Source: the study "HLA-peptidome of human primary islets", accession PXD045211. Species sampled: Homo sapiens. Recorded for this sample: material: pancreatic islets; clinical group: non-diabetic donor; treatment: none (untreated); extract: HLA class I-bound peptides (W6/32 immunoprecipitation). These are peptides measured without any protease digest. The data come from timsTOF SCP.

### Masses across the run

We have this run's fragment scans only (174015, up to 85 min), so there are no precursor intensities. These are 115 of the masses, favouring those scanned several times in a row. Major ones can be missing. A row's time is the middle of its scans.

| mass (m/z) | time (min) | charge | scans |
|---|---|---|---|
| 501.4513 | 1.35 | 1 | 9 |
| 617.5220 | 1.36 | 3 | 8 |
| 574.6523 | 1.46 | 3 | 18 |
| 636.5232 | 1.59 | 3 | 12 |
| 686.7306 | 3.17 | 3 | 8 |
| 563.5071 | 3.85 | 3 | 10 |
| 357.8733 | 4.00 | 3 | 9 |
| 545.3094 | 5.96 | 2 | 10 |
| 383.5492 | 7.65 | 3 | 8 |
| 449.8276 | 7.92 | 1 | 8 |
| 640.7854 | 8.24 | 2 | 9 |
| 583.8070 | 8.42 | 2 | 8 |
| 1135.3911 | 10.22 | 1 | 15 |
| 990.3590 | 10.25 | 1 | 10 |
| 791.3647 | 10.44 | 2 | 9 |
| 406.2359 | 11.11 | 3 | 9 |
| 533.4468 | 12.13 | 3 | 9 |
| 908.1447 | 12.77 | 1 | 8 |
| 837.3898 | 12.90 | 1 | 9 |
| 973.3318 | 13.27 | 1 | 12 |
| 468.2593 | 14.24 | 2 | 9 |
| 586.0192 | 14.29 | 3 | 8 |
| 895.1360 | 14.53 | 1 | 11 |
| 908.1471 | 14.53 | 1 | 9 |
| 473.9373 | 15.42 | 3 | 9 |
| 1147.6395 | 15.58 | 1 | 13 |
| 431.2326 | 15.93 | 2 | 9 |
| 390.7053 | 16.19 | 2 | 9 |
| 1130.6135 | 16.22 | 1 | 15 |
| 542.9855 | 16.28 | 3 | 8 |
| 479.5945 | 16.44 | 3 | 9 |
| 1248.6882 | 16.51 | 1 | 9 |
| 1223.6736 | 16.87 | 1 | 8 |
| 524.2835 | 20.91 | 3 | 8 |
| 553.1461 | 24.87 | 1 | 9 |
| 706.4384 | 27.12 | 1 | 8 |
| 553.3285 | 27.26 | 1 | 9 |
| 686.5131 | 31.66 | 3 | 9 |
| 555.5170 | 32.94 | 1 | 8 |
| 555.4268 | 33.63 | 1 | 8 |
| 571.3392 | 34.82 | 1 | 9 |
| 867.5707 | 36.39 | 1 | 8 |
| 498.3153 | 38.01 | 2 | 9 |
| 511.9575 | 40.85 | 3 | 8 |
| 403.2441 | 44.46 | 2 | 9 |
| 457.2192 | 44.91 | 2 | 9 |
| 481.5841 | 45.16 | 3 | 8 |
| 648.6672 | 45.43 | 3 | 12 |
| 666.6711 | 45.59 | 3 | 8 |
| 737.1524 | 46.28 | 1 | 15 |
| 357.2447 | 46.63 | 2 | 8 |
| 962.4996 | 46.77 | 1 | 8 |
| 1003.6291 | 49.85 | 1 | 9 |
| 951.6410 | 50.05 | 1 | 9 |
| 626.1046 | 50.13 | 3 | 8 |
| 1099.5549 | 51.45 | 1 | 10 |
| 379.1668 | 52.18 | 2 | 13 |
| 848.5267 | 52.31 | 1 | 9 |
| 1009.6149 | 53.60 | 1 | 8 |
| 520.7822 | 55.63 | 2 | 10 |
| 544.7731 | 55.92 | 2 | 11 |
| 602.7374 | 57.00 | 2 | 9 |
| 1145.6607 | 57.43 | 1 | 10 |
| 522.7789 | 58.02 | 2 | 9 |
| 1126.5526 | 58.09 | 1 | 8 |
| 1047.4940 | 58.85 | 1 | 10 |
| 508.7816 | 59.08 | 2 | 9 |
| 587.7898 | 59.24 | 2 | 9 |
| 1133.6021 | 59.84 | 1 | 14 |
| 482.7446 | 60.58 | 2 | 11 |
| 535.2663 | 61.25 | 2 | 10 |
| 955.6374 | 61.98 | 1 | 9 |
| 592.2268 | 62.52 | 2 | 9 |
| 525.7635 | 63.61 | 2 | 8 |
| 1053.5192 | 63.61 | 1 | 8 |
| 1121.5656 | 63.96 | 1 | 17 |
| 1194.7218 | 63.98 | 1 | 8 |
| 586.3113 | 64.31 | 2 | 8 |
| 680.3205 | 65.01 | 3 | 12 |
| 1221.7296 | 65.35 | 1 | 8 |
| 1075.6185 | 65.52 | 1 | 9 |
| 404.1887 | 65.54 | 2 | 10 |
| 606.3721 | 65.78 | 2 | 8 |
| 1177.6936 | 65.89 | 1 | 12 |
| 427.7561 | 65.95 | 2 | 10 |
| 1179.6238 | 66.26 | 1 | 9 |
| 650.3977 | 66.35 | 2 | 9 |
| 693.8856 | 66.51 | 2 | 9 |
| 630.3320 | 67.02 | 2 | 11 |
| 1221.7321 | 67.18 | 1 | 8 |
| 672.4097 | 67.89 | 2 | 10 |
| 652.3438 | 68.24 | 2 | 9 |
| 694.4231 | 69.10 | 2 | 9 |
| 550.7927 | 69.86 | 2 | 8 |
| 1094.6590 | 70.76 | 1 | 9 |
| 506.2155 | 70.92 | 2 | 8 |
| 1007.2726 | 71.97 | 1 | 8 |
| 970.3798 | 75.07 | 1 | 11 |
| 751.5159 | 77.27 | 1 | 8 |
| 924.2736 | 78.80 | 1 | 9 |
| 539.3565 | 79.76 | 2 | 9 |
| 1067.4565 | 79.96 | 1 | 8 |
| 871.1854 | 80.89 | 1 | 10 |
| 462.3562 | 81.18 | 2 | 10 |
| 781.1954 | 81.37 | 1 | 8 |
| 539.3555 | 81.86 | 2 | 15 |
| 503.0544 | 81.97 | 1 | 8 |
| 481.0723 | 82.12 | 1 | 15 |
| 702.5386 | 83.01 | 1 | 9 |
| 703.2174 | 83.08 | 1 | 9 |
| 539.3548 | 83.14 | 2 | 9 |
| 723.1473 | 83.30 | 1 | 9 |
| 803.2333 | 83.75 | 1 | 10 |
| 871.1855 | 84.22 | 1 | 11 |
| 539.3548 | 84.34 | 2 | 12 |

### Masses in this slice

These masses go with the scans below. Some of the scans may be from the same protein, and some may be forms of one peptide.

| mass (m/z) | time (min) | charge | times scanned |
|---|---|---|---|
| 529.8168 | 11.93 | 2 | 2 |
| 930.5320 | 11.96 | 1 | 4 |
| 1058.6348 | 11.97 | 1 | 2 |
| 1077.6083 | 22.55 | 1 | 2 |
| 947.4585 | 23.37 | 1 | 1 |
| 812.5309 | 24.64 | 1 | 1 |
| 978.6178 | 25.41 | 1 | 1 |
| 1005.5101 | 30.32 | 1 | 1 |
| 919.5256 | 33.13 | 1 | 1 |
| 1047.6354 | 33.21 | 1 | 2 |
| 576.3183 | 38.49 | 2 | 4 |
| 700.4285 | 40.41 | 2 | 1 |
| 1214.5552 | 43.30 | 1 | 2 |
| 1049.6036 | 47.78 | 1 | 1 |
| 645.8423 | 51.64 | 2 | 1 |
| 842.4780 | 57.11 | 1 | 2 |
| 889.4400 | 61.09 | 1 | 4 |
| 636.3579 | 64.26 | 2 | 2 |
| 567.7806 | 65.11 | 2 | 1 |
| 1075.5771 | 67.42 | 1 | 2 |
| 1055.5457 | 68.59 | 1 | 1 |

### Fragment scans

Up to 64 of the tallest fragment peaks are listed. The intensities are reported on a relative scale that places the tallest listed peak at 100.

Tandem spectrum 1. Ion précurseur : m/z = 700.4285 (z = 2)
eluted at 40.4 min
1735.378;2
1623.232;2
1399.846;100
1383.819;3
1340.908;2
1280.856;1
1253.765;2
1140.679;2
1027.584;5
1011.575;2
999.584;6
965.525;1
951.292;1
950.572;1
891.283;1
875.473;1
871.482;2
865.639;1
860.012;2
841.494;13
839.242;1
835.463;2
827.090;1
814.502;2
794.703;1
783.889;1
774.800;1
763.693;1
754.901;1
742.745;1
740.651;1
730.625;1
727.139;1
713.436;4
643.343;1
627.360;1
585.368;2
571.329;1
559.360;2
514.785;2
Peak identities:
y4	559.360
b5	585.368
b6	713.436
b7	841.494
b8	1027.584
b9	1140.679
b10	1253.765
b10^2	627.360
y8-H2O	999.584
precursor	1399.846
Candidates, best first:
  RLITTQQWLIK - 0.99

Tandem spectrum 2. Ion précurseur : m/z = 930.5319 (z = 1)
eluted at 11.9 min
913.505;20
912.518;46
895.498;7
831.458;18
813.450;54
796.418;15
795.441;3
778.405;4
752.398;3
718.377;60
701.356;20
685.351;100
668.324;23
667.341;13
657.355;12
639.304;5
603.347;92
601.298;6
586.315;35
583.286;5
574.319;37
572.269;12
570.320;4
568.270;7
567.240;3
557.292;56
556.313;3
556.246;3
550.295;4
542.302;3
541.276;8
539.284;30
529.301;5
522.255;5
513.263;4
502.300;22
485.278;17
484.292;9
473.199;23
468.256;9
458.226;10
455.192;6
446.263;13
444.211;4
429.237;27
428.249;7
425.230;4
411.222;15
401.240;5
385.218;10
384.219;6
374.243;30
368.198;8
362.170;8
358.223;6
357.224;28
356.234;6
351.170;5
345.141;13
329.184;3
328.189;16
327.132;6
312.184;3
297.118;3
Peak identities:
y3	374.243
y4	502.300
y5	603.347
y6	718.377
y7	831.458
b3	328.189
b4	429.237
b5	557.292
b6	685.351
b7	813.450
y3-H2O	356.234
y4-H2O	484.292
y4-NH3	485.278
y5-NH3	586.315
y6-NH3	701.356
b4-H2O	411.222
b5-H2O	539.284
b6-H2O	667.341
b6-NH3	668.324
b7-H2O	795.441
b7-NH3	796.418
a4	401.240
a5	529.301
a6	657.355
precursor-H2O	912.518
precursor-NH3	913.505
internal-DTQ-H2O	327.132
internal-DTQ	345.141
internal-QQK	385.218
internal-IDTQ	458.226
internal-DTQQ	473.199
Candidates, best first:
  VIDTQQKV - 0.99

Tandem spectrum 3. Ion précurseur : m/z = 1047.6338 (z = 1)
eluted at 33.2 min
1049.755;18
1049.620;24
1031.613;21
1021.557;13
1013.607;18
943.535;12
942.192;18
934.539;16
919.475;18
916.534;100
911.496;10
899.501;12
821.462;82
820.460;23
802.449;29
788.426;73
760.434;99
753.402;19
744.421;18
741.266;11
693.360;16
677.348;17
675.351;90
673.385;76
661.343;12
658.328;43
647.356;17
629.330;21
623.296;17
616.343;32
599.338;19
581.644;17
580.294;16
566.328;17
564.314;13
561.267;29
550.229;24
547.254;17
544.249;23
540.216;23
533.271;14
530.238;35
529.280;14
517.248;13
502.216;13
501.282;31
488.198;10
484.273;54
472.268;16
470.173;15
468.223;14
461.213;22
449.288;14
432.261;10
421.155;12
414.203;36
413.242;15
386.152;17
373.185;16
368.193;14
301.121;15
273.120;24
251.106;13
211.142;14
Peak identities:
y5	616.343
y6	673.385
y7	820.460
b4	432.261
b6	675.351
b7	788.426
b8	916.534
y5-NH3	599.338
y7-H2O	802.449
b5-NH3	529.280
b6-NH3	658.328
b8-NH3	899.501
a6	647.356
a7	760.434
internal-GNEI	414.203
Candidates, best first:
  KVFGNEIKL - 0.98

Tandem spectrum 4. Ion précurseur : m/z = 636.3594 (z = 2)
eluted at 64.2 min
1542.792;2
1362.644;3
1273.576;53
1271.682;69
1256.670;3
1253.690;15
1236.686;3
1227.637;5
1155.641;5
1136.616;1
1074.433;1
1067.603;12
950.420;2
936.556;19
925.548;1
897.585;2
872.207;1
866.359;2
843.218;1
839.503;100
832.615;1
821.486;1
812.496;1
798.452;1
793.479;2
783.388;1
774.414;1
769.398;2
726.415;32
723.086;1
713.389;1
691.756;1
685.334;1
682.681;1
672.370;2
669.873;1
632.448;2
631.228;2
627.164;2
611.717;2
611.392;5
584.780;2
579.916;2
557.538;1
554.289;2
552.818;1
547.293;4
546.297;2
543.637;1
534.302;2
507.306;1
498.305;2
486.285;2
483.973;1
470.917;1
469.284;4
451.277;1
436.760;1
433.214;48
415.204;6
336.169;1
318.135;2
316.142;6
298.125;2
Peak identities:
y4	433.214
y5	546.297
y7	774.414
b4	498.305
b5	611.392
b6	726.415
b7	839.503
b8	936.556
b9	1067.603
b9^2	534.302
y4-H2O	415.204
b7-H2O	821.486
b10-H2O	1136.616
Candidates, best first:
  RLLDLDIPMSV - 0.50
  RILDIDIPMSV - 0.50

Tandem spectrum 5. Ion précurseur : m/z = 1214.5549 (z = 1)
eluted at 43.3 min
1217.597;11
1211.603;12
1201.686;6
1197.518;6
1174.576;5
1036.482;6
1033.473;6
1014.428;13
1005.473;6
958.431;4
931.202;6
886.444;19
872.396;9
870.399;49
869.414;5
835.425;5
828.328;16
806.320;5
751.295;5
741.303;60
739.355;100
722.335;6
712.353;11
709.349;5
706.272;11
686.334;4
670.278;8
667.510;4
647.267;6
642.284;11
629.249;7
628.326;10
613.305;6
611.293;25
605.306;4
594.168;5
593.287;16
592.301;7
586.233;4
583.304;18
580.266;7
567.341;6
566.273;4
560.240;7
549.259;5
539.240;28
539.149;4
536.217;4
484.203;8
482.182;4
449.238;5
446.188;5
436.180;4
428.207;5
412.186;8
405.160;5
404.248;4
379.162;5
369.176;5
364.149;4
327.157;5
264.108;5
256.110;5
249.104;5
Peak identities:
y5	741.303
y6	828.328
y7	1014.428
b5	611.293
b6	739.355
b7	870.399
b8	1033.473
y4-H2O	586.233
b5-H2O	593.287
b6-NH3	722.335
a5	583.304
a8	1005.473
precursor-NH3	1197.518
internal-SHQM	484.203
internal-WSHQ	539.240
Candidates, best first:
  SIWSHQMYY - 0.99

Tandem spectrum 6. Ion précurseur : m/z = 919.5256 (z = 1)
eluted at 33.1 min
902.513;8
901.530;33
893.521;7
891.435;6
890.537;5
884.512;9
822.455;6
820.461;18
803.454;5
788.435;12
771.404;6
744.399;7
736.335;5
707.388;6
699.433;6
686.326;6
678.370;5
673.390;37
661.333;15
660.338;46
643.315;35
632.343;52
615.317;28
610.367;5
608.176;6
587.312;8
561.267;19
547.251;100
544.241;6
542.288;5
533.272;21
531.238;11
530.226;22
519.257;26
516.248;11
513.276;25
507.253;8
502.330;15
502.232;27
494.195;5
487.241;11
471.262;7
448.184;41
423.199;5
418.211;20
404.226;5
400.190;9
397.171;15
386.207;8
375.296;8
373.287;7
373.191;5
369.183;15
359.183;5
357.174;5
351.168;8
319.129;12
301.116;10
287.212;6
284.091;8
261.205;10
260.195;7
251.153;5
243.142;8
Compared with scan 3, this peptide measures about 128.11 Da lighter. Shared peaks include scan 3's y6 and y7. Shifted by that mass: that scan's b6 to 547.251 (b5 here), b8 to 788.435 (b7 here).
Peak identities:
y2	260.195
y3	373.287
y4	502.330
y6	673.390
y7	820.461
b4	418.211
b5	547.251
b6	660.338
b7	788.435
b5-NH3	530.226
b6-NH3	643.315
b7-NH3	771.404
a5	519.257
a6	632.343
precursor-H2O	901.530
precursor-NH3	902.513
internal-GNE	301.116
internal-NEI	357.174
internal-FGNE	448.184
b5-NH3 isotope	531.238
b6 isotope	661.333
Candidates, best first:
  VFGNEIKL - 0.99

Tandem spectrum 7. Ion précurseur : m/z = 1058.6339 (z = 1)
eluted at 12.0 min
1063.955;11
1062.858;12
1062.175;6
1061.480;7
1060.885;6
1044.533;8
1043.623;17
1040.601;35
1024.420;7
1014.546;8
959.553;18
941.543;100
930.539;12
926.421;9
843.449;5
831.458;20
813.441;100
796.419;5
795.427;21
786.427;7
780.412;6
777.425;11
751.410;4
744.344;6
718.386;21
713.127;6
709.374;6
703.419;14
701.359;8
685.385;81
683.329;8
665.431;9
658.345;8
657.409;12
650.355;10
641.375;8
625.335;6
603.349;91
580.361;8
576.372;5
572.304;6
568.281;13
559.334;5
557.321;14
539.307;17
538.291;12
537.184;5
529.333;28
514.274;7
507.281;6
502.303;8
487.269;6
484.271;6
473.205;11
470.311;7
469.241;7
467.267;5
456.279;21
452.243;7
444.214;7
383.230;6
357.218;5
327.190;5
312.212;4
Relative to scan 2, this peptide measures about 128.10 Da heavier. The peaks in common include scan 2's y4, y5, y6 and y7. Moved by the same mass: scan 2's b3 to 456.279 (b4 here), b5 to 685.385 (b6 here), b6 to 813.441 (b7 here), b7 to 941.543 (b8 here).
Peak identities:
y4	502.303
y5	603.349
y6	718.386
y7	831.458
y8	930.539
b4	456.279
b5	557.321
b6	685.385
b7	813.441
b8	941.543
y6-NH3	701.359
b5-H2O	539.307
b7-H2O	795.427
b7-NH3	796.419
a5	529.333
precursor-H2O	1040.601
internal-DTQQ	473.205
Candidates, best first:
  KVIDTQQKV - 0.99

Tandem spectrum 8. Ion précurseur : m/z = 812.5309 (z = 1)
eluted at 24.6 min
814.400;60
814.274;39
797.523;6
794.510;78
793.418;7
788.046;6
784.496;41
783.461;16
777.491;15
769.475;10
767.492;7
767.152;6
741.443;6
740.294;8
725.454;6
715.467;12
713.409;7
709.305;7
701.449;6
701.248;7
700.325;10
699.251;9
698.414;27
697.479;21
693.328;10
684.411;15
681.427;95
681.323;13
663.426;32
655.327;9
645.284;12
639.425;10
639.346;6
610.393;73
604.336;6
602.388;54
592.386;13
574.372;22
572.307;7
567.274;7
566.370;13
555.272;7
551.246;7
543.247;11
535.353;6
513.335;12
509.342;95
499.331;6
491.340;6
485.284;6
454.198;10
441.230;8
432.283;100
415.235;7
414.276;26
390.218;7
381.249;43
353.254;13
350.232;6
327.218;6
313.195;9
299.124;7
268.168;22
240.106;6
Peak identities:
y4	432.283
y6	602.388
y7	715.467
b3	268.168
b4	381.249
b5	509.342
b6	610.393
b7	681.427
y4-H2O	414.276
b5-H2O	491.340
b6-H2O	592.386
b7-H2O	663.426
a4	353.254
precursor-H2O	794.510
Candidates, best first:
  PLGIKTAL - 0.95

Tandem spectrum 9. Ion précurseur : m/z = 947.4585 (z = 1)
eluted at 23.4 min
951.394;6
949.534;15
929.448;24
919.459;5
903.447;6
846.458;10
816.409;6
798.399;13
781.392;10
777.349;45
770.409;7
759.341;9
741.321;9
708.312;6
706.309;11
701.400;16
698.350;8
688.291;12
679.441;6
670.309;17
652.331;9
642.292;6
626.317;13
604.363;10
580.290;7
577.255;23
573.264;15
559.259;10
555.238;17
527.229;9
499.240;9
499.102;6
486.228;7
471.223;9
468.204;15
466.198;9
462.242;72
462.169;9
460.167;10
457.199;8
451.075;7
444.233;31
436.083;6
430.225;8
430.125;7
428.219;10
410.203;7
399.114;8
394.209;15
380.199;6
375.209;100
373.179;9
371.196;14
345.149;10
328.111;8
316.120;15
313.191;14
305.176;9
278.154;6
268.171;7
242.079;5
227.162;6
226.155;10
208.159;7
Peak identities:
y2	278.154
y3	375.209
y4	462.242
y5	577.255
y6	706.309
y7	777.349
b4	371.196
b5	486.228
b6	573.264
b7	670.309
b8	798.399
y4-H2O	444.233
y5-H2O	559.259
y6-H2O	688.291
y7-H2O	759.341
b5-H2O	468.204
b6-H2O	555.238
b8-NH3	781.392
a8	770.409
precursor-H2O	929.448
internal-PK	226.155
internal-SPK	313.191
internal-AED	316.120
internal-DSPK	428.219
Candidates, best first:
  GLAEDSPKM - 0.99

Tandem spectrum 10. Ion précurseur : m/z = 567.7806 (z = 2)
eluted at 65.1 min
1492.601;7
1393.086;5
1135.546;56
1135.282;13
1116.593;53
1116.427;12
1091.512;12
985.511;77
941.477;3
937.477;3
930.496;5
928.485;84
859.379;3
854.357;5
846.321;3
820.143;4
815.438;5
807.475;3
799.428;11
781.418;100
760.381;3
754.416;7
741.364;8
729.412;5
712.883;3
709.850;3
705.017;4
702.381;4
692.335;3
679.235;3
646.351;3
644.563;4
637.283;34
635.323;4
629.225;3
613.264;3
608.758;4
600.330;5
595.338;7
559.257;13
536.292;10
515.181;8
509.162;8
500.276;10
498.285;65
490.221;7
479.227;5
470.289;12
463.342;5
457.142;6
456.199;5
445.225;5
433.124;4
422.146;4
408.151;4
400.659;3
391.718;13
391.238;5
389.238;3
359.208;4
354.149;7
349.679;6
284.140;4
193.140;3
Peak identities:
y3	354.149
y5	637.283
b4	498.285
b5	595.338
b6	781.418
b7	928.485
b8	985.511
a4	470.289
internal-PW	284.140
Candidates, best first:
  RPPFPWFGM - 0.99

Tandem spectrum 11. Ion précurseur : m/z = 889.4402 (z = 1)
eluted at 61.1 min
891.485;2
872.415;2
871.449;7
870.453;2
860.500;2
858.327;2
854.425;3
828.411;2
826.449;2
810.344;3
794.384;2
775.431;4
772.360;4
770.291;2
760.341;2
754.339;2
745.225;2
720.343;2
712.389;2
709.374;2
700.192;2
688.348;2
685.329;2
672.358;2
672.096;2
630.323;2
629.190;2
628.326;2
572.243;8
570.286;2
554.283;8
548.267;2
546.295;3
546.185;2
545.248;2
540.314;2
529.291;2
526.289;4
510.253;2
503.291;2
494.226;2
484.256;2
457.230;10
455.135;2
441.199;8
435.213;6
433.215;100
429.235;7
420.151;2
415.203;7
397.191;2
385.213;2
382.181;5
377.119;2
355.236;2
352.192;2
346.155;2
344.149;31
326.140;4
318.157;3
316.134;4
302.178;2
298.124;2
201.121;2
Peak identities:
y4	433.215
y5	546.295
b3	344.149
b4	457.230
b5	554.283
b6	685.329
b7	772.360
y4-H2O	415.203
b7-H2O	754.339
a2	201.121
a4	429.235
a5	526.289
precursor-H2O	871.449
precursor-NH3	872.415
internal-PMS-H2O	298.124
internal-PMS	316.134
Candidates, best first:
  DLDIPMSV - 0.50
  DIDIPMSV - 0.50

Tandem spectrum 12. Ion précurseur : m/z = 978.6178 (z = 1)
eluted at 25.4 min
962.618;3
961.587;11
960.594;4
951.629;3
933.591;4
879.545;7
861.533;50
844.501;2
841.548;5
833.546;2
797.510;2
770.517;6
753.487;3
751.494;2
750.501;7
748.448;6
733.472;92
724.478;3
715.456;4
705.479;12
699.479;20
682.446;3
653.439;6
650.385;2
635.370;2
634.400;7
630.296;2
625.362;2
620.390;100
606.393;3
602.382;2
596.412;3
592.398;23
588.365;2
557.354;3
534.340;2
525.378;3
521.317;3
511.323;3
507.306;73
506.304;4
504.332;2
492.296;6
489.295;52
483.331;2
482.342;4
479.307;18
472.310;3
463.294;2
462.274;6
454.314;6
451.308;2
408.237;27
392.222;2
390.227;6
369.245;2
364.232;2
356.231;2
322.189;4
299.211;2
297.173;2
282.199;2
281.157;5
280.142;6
Peak identities:
y4	472.310
y6	699.479
y7	770.517
y8	841.548
b3	280.142
b4	408.237
b5	507.306
b6	620.390
b7	733.472
b8	861.533
y6-NH3	682.446
y7-NH3	753.487
b4-H2O	390.227
b5-H2O	489.295
b6-H2O	602.382
b8-NH3	844.501
a5	479.307
a6	592.398
a7	705.479
a8	833.546
precursor-H2O	960.594
precursor-NH3	961.587
internal-AKV	299.211
Candidates, best first:
  HAAKVILQV - 0.99

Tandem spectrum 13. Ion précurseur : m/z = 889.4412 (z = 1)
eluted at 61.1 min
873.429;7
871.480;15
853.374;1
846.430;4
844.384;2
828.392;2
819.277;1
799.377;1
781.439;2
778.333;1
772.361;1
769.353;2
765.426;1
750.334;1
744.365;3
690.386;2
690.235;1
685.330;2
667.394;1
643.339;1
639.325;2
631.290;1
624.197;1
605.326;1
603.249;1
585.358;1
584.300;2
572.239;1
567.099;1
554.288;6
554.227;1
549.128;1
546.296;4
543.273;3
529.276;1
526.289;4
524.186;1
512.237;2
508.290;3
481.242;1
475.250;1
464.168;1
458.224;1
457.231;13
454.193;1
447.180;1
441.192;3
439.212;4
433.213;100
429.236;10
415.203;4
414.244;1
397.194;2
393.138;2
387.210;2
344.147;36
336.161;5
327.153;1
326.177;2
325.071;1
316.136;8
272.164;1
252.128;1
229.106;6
Peak identities:
y3	336.161
y4	433.213
y5	546.296
b3	344.147
b4	457.231
b5	554.288
b6	685.330
b7	772.361
y4-H2O	415.203
a4	429.236
a5	526.289
a7	744.365
internal-PM	229.106
internal-PMS	316.136
internal-DIP	326.177
Candidates, best first:
  DLDIPMSV - 0.50
  DIDIPMSV - 0.50

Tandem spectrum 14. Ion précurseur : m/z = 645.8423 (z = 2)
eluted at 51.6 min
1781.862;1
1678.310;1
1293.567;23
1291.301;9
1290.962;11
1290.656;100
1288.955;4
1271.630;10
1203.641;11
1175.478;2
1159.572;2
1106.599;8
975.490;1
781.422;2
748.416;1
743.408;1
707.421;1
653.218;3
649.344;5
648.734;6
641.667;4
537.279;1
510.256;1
Peak identities:
y7	781.422
y10	1106.599
y11	1203.641
b5	510.256
b11	1159.572
precursor	1290.656
Candidates, best first:
  SPPDISRFATSL - 0.90

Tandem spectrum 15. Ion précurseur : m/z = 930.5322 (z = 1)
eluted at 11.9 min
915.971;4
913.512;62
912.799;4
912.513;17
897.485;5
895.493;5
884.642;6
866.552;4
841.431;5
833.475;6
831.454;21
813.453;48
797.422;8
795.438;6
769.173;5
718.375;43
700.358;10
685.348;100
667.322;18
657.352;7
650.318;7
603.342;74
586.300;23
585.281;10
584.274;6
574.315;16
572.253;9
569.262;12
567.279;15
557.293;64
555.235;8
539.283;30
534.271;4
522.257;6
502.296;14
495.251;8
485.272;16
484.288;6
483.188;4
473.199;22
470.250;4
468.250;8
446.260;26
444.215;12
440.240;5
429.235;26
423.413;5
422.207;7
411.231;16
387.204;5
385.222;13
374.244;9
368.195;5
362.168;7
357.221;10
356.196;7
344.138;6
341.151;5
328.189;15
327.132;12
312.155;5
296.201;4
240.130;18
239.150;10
Same precursor as scan 2 and at about the same time. The peaks in common include scan 2's b5, b6, b7, y3, y4, y5, y6 and y7.
Peak identities:
y3	374.244
y4	502.296
y5	603.342
y6	718.375
y7	831.454
b3	328.189
b4	429.235
b5	557.293
b6	685.348
b7	813.453
y4-H2O	484.288
y4-NH3	485.272
y5-NH3	586.300
y6-H2O	700.358
b4-H2O	411.231
b5-H2O	539.283
b6-H2O	667.322
b7-H2O	795.438
a6	657.352
precursor-H2O	912.513
precursor-NH3	913.512
internal-QQK	385.222
internal-DTQQ	473.199
Candidates, best first:
  VIDTQQKV - 0.99

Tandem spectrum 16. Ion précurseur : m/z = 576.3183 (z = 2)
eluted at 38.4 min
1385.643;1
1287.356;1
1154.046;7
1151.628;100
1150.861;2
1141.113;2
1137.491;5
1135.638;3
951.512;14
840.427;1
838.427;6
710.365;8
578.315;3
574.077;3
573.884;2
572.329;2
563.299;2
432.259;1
Peak identities:
y3	432.259
y4	563.299
y5	710.365
y6	838.427
y7	951.512
precursor	1151.628
Candidates, best first:
  SLLQFMREK - 0.98

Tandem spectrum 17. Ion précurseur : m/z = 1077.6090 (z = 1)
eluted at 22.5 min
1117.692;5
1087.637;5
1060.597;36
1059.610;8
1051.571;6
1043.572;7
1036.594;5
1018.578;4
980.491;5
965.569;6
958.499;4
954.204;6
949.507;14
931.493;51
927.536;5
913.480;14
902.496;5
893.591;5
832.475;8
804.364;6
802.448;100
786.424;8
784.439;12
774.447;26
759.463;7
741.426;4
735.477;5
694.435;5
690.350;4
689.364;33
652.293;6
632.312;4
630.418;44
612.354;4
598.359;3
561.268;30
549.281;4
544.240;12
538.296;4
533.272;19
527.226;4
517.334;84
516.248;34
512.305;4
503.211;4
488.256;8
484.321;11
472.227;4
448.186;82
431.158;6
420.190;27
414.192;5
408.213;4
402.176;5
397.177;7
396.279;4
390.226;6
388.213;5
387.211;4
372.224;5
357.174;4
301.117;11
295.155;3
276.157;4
Peak identities:
y2	276.157
y4	517.334
y5	630.418
y6	759.463
b4	448.186
b5	561.268
b6	689.364
b7	802.448
b8	931.493
b4-NH3	431.158
b5-NH3	544.240
b7-H2O	784.439
b8-H2O	913.480
a4	420.190
a5	533.272
a7	774.447
internal-GNE	301.117
internal-NEI	357.174
internal-EIKL	484.321
Candidates, best first:
  FGNEIKLEK - 0.99

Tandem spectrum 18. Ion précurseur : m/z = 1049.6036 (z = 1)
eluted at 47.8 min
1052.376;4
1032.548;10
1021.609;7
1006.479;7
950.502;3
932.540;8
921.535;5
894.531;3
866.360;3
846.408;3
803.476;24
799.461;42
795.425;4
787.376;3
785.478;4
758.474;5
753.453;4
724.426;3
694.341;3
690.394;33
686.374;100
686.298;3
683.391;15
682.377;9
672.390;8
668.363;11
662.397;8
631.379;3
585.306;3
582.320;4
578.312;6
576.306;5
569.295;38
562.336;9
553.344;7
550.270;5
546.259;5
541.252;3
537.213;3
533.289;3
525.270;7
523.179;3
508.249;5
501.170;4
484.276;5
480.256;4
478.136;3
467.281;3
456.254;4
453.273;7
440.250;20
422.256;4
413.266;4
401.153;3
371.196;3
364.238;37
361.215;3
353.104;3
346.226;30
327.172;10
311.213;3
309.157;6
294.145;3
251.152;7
Peak identities:
y6	686.374
y7	799.461
b2	251.152
b3	364.238
b5	562.336
b6	690.394
b7	803.476
b8	932.540
y6-H2O	668.363
y8-H2O	894.531
b6-H2O	672.390
b7-H2O	785.478
a6	662.397
internal-PTQ-H2O	309.157
internal-PTQ	327.172
internal-QLE	371.196
internal-LPTQ	440.250
internal-PTQLE	569.295
Candidates, best first:
  HLLPTQLEV - 0.99

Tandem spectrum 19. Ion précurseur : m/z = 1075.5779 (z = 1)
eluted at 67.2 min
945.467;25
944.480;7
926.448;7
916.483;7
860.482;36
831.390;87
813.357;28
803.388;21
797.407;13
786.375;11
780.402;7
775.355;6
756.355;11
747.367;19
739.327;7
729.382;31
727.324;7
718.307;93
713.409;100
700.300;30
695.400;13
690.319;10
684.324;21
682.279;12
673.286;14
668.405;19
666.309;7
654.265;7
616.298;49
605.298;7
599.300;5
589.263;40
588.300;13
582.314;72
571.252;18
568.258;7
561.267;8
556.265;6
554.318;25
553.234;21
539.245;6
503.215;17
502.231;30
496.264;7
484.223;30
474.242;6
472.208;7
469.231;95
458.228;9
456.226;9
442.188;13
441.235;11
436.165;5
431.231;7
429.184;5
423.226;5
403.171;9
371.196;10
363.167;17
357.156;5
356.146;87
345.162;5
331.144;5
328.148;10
Peak identities:
y6	713.409
y7	860.482
b3	363.167
b5	589.263
b6	718.307
b7	831.390
b8	944.480
y6-H2O	695.400
b5-H2O	571.252
b6-H2O	700.300
a5	561.267
a6	690.319
a7	803.388
a8	916.483
internal-PEE	356.146
internal-PEEI	469.231
internal-QFPE	502.231
internal-FPEE	503.215
internal-PEEIL	582.314
internal-PEE isotope	357.156
Candidates, best first:
  SQFPEEILL - 0.99

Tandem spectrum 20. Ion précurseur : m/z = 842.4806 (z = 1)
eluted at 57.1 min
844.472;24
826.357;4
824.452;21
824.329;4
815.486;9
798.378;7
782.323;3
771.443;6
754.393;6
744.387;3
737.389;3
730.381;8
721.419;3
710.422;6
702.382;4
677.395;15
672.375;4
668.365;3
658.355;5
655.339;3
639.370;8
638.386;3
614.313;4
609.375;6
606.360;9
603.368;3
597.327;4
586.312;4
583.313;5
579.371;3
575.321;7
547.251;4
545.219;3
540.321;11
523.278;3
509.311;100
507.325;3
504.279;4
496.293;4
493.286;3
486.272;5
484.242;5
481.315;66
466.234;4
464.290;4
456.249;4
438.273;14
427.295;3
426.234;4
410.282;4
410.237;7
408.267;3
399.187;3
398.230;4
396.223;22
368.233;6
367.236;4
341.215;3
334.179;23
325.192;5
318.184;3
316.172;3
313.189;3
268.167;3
Peak identities:
y3	334.179
y5	504.279
y6	575.321
y8	771.443
b3	268.167
b5	396.223
b6	509.311
b7	606.360
b8	677.395
y3-H2O	316.172
a5	368.233
a6	481.315
precursor-H2O	824.452
internal-PVAG	325.192
internal-VAGL	341.215
internal-PVAGL	438.273
Candidates, best first:
  APVAGLPAF - 0.99

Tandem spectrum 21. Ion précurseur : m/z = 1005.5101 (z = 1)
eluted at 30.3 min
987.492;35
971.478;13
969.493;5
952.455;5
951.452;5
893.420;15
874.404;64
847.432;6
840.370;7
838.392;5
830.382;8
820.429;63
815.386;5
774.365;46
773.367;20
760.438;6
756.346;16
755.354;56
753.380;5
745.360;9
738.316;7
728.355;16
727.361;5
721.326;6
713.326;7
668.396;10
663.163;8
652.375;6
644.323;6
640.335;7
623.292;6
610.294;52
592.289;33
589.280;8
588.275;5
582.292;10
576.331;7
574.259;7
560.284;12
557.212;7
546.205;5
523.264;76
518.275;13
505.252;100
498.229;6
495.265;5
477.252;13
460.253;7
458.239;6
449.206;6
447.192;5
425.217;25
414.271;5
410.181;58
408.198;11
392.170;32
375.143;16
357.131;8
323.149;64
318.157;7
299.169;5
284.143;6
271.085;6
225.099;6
Peak identities:
y7	820.429
b3	323.149
b4	410.181
b5	523.264
b6	610.294
b7	773.367
b8	874.404
b4-H2O	392.170
b5-H2O	505.252
b6-H2O	592.289
b7-H2O	755.354
b7-NH3	756.346
a5	495.265
a7	745.360
precursor-H2O	987.492
internal-HS	225.099
internal-HSIS	425.217
Candidates, best first:
  GQHSISYTL - 0.99

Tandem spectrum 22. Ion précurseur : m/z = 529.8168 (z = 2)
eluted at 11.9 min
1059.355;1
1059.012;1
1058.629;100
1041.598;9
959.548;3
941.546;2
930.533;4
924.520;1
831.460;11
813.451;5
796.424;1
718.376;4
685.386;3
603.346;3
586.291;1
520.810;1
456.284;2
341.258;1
Same neutral mass as scan 7, in a different charge state and at about the same time. The peaks in common include scan 7's b4, b6, b7, b8, y5, y6, y7 and y8.
Peak identities:
y5	603.346
y6	718.376
y7	831.460
y8	930.533
b3	341.258
b4	456.284
b6	685.386
b7	813.451
b8	941.546
b7-NH3	796.424
b8-NH3	924.520
precursor-H2O^2	520.810
precursor	1058.629
Candidates, best first:
  KVIDTQQKV - 0.99

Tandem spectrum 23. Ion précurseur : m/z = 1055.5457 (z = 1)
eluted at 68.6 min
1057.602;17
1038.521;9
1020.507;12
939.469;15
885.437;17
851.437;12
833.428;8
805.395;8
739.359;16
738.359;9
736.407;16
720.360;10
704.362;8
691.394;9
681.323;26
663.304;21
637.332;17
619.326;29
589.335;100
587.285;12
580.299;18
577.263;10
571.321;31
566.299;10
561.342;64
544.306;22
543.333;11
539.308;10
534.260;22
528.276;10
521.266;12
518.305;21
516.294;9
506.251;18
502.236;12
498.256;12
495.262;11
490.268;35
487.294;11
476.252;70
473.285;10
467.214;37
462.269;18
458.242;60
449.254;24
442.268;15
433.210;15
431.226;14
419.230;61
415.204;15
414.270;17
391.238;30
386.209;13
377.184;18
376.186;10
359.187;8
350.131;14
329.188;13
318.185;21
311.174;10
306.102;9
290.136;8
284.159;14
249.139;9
Peak identities:
y4	467.214
y5	580.299
y7	738.359
y8	885.437
b3	318.185
b4	419.230
b5	476.252
b6	589.335
b7	736.407
b8	851.437
y7-H2O	720.360
b5-H2O	458.242
b6-H2O	571.321
b8-H2O	833.428
a4	391.238
a6	561.342
precursor-NH3	1038.521
internal-FDS	350.131
internal-IFD	376.186
internal-GIFD	433.210
Candidates, best first:
  AVFTGIFDSV - 0.99

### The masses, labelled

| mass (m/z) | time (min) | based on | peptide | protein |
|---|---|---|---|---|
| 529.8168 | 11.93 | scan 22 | KVIDTQQKV | PFDN1 |
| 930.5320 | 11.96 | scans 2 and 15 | VIDTQQKV | PFDN1 |
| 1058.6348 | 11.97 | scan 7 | KVIDTQQKV | PFDN1 |
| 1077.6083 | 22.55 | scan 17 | FGNEIKLEK | NCL |
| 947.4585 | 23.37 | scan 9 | GLAEDSPKM | RNF213 |
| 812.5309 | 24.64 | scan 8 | PLGIKTAL | RNF213 |
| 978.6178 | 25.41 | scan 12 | HAAKVILQV | RNF213 |
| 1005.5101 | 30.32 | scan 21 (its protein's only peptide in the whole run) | GQHSISYTL | PELI2 (or a close relative) (rests on one peptide) |
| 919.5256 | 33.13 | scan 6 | VFGNEIKL | NCL |
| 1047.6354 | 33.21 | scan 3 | KVFGNEIKL | NCL |
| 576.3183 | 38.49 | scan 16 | SLLQFMREK | RNF213 |
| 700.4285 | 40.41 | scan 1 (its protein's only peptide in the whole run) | RLITTQQWLIK | MT-ATP6 (rests on one peptide) |
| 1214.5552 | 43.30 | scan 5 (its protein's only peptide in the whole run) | SIWSHQMYY | TM9SF2 (rests on one peptide) |
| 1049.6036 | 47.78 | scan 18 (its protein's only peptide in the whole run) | HLLPTQLEV | INO80D (rests on one peptide) |
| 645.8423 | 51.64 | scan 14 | SPPDISRFATSL | RNF213 |
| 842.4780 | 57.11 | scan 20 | APVAGLPAF | TMEM187 |
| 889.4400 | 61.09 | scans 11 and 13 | DLDIPMSV (I or L uncertain) | UBP1 (or a close relative) |
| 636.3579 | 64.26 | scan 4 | RLLDLDIPMSV (I or L uncertain) | UBP1 (or a close relative) |
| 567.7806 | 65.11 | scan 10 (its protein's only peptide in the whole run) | RPPFPWFGM | PANK1 (rests on one peptide) |
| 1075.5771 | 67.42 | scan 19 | SQFPEEILL | RNF213 |
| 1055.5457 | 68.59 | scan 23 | AVFTGIFDSV | TMEM187 |

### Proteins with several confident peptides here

- Scans 2, 7, 15 and 22: 2 peptides of Prefoldin subunit 1 (PFDN1, O60925). These scans cover residues 19-27 of its 122 residues.
- Scans 3, 6 and 17: 3 peptides of Nucleolin (NCL, P19338). These scans cover residues 370-380 of its 710 residues.
- Scans 4, 11 and 13: 2 peptides of Upstream-binding protein 1 (UBP1, Q9NZI7). These scans cover residues 145-155 of its 540 residues. Each could also come from a close relative.
- Scans 8, 9, 12, 14, 16 and 19: 6 peptides of E3 ubiquitin-protein ligase RNF213 (RNF213, Q63HN8). These scans cover residues 739-747, 1354-1362, 2847-2855, 4350-4357, 4411-4422 and 5179-5187 of its 5207 residues.
- Scans 20 and 23: 2 peptides of Transmembrane protein 187 (TMEM187, Q14656). These scans cover residues 22-31 and 43-51 of its 261 residues.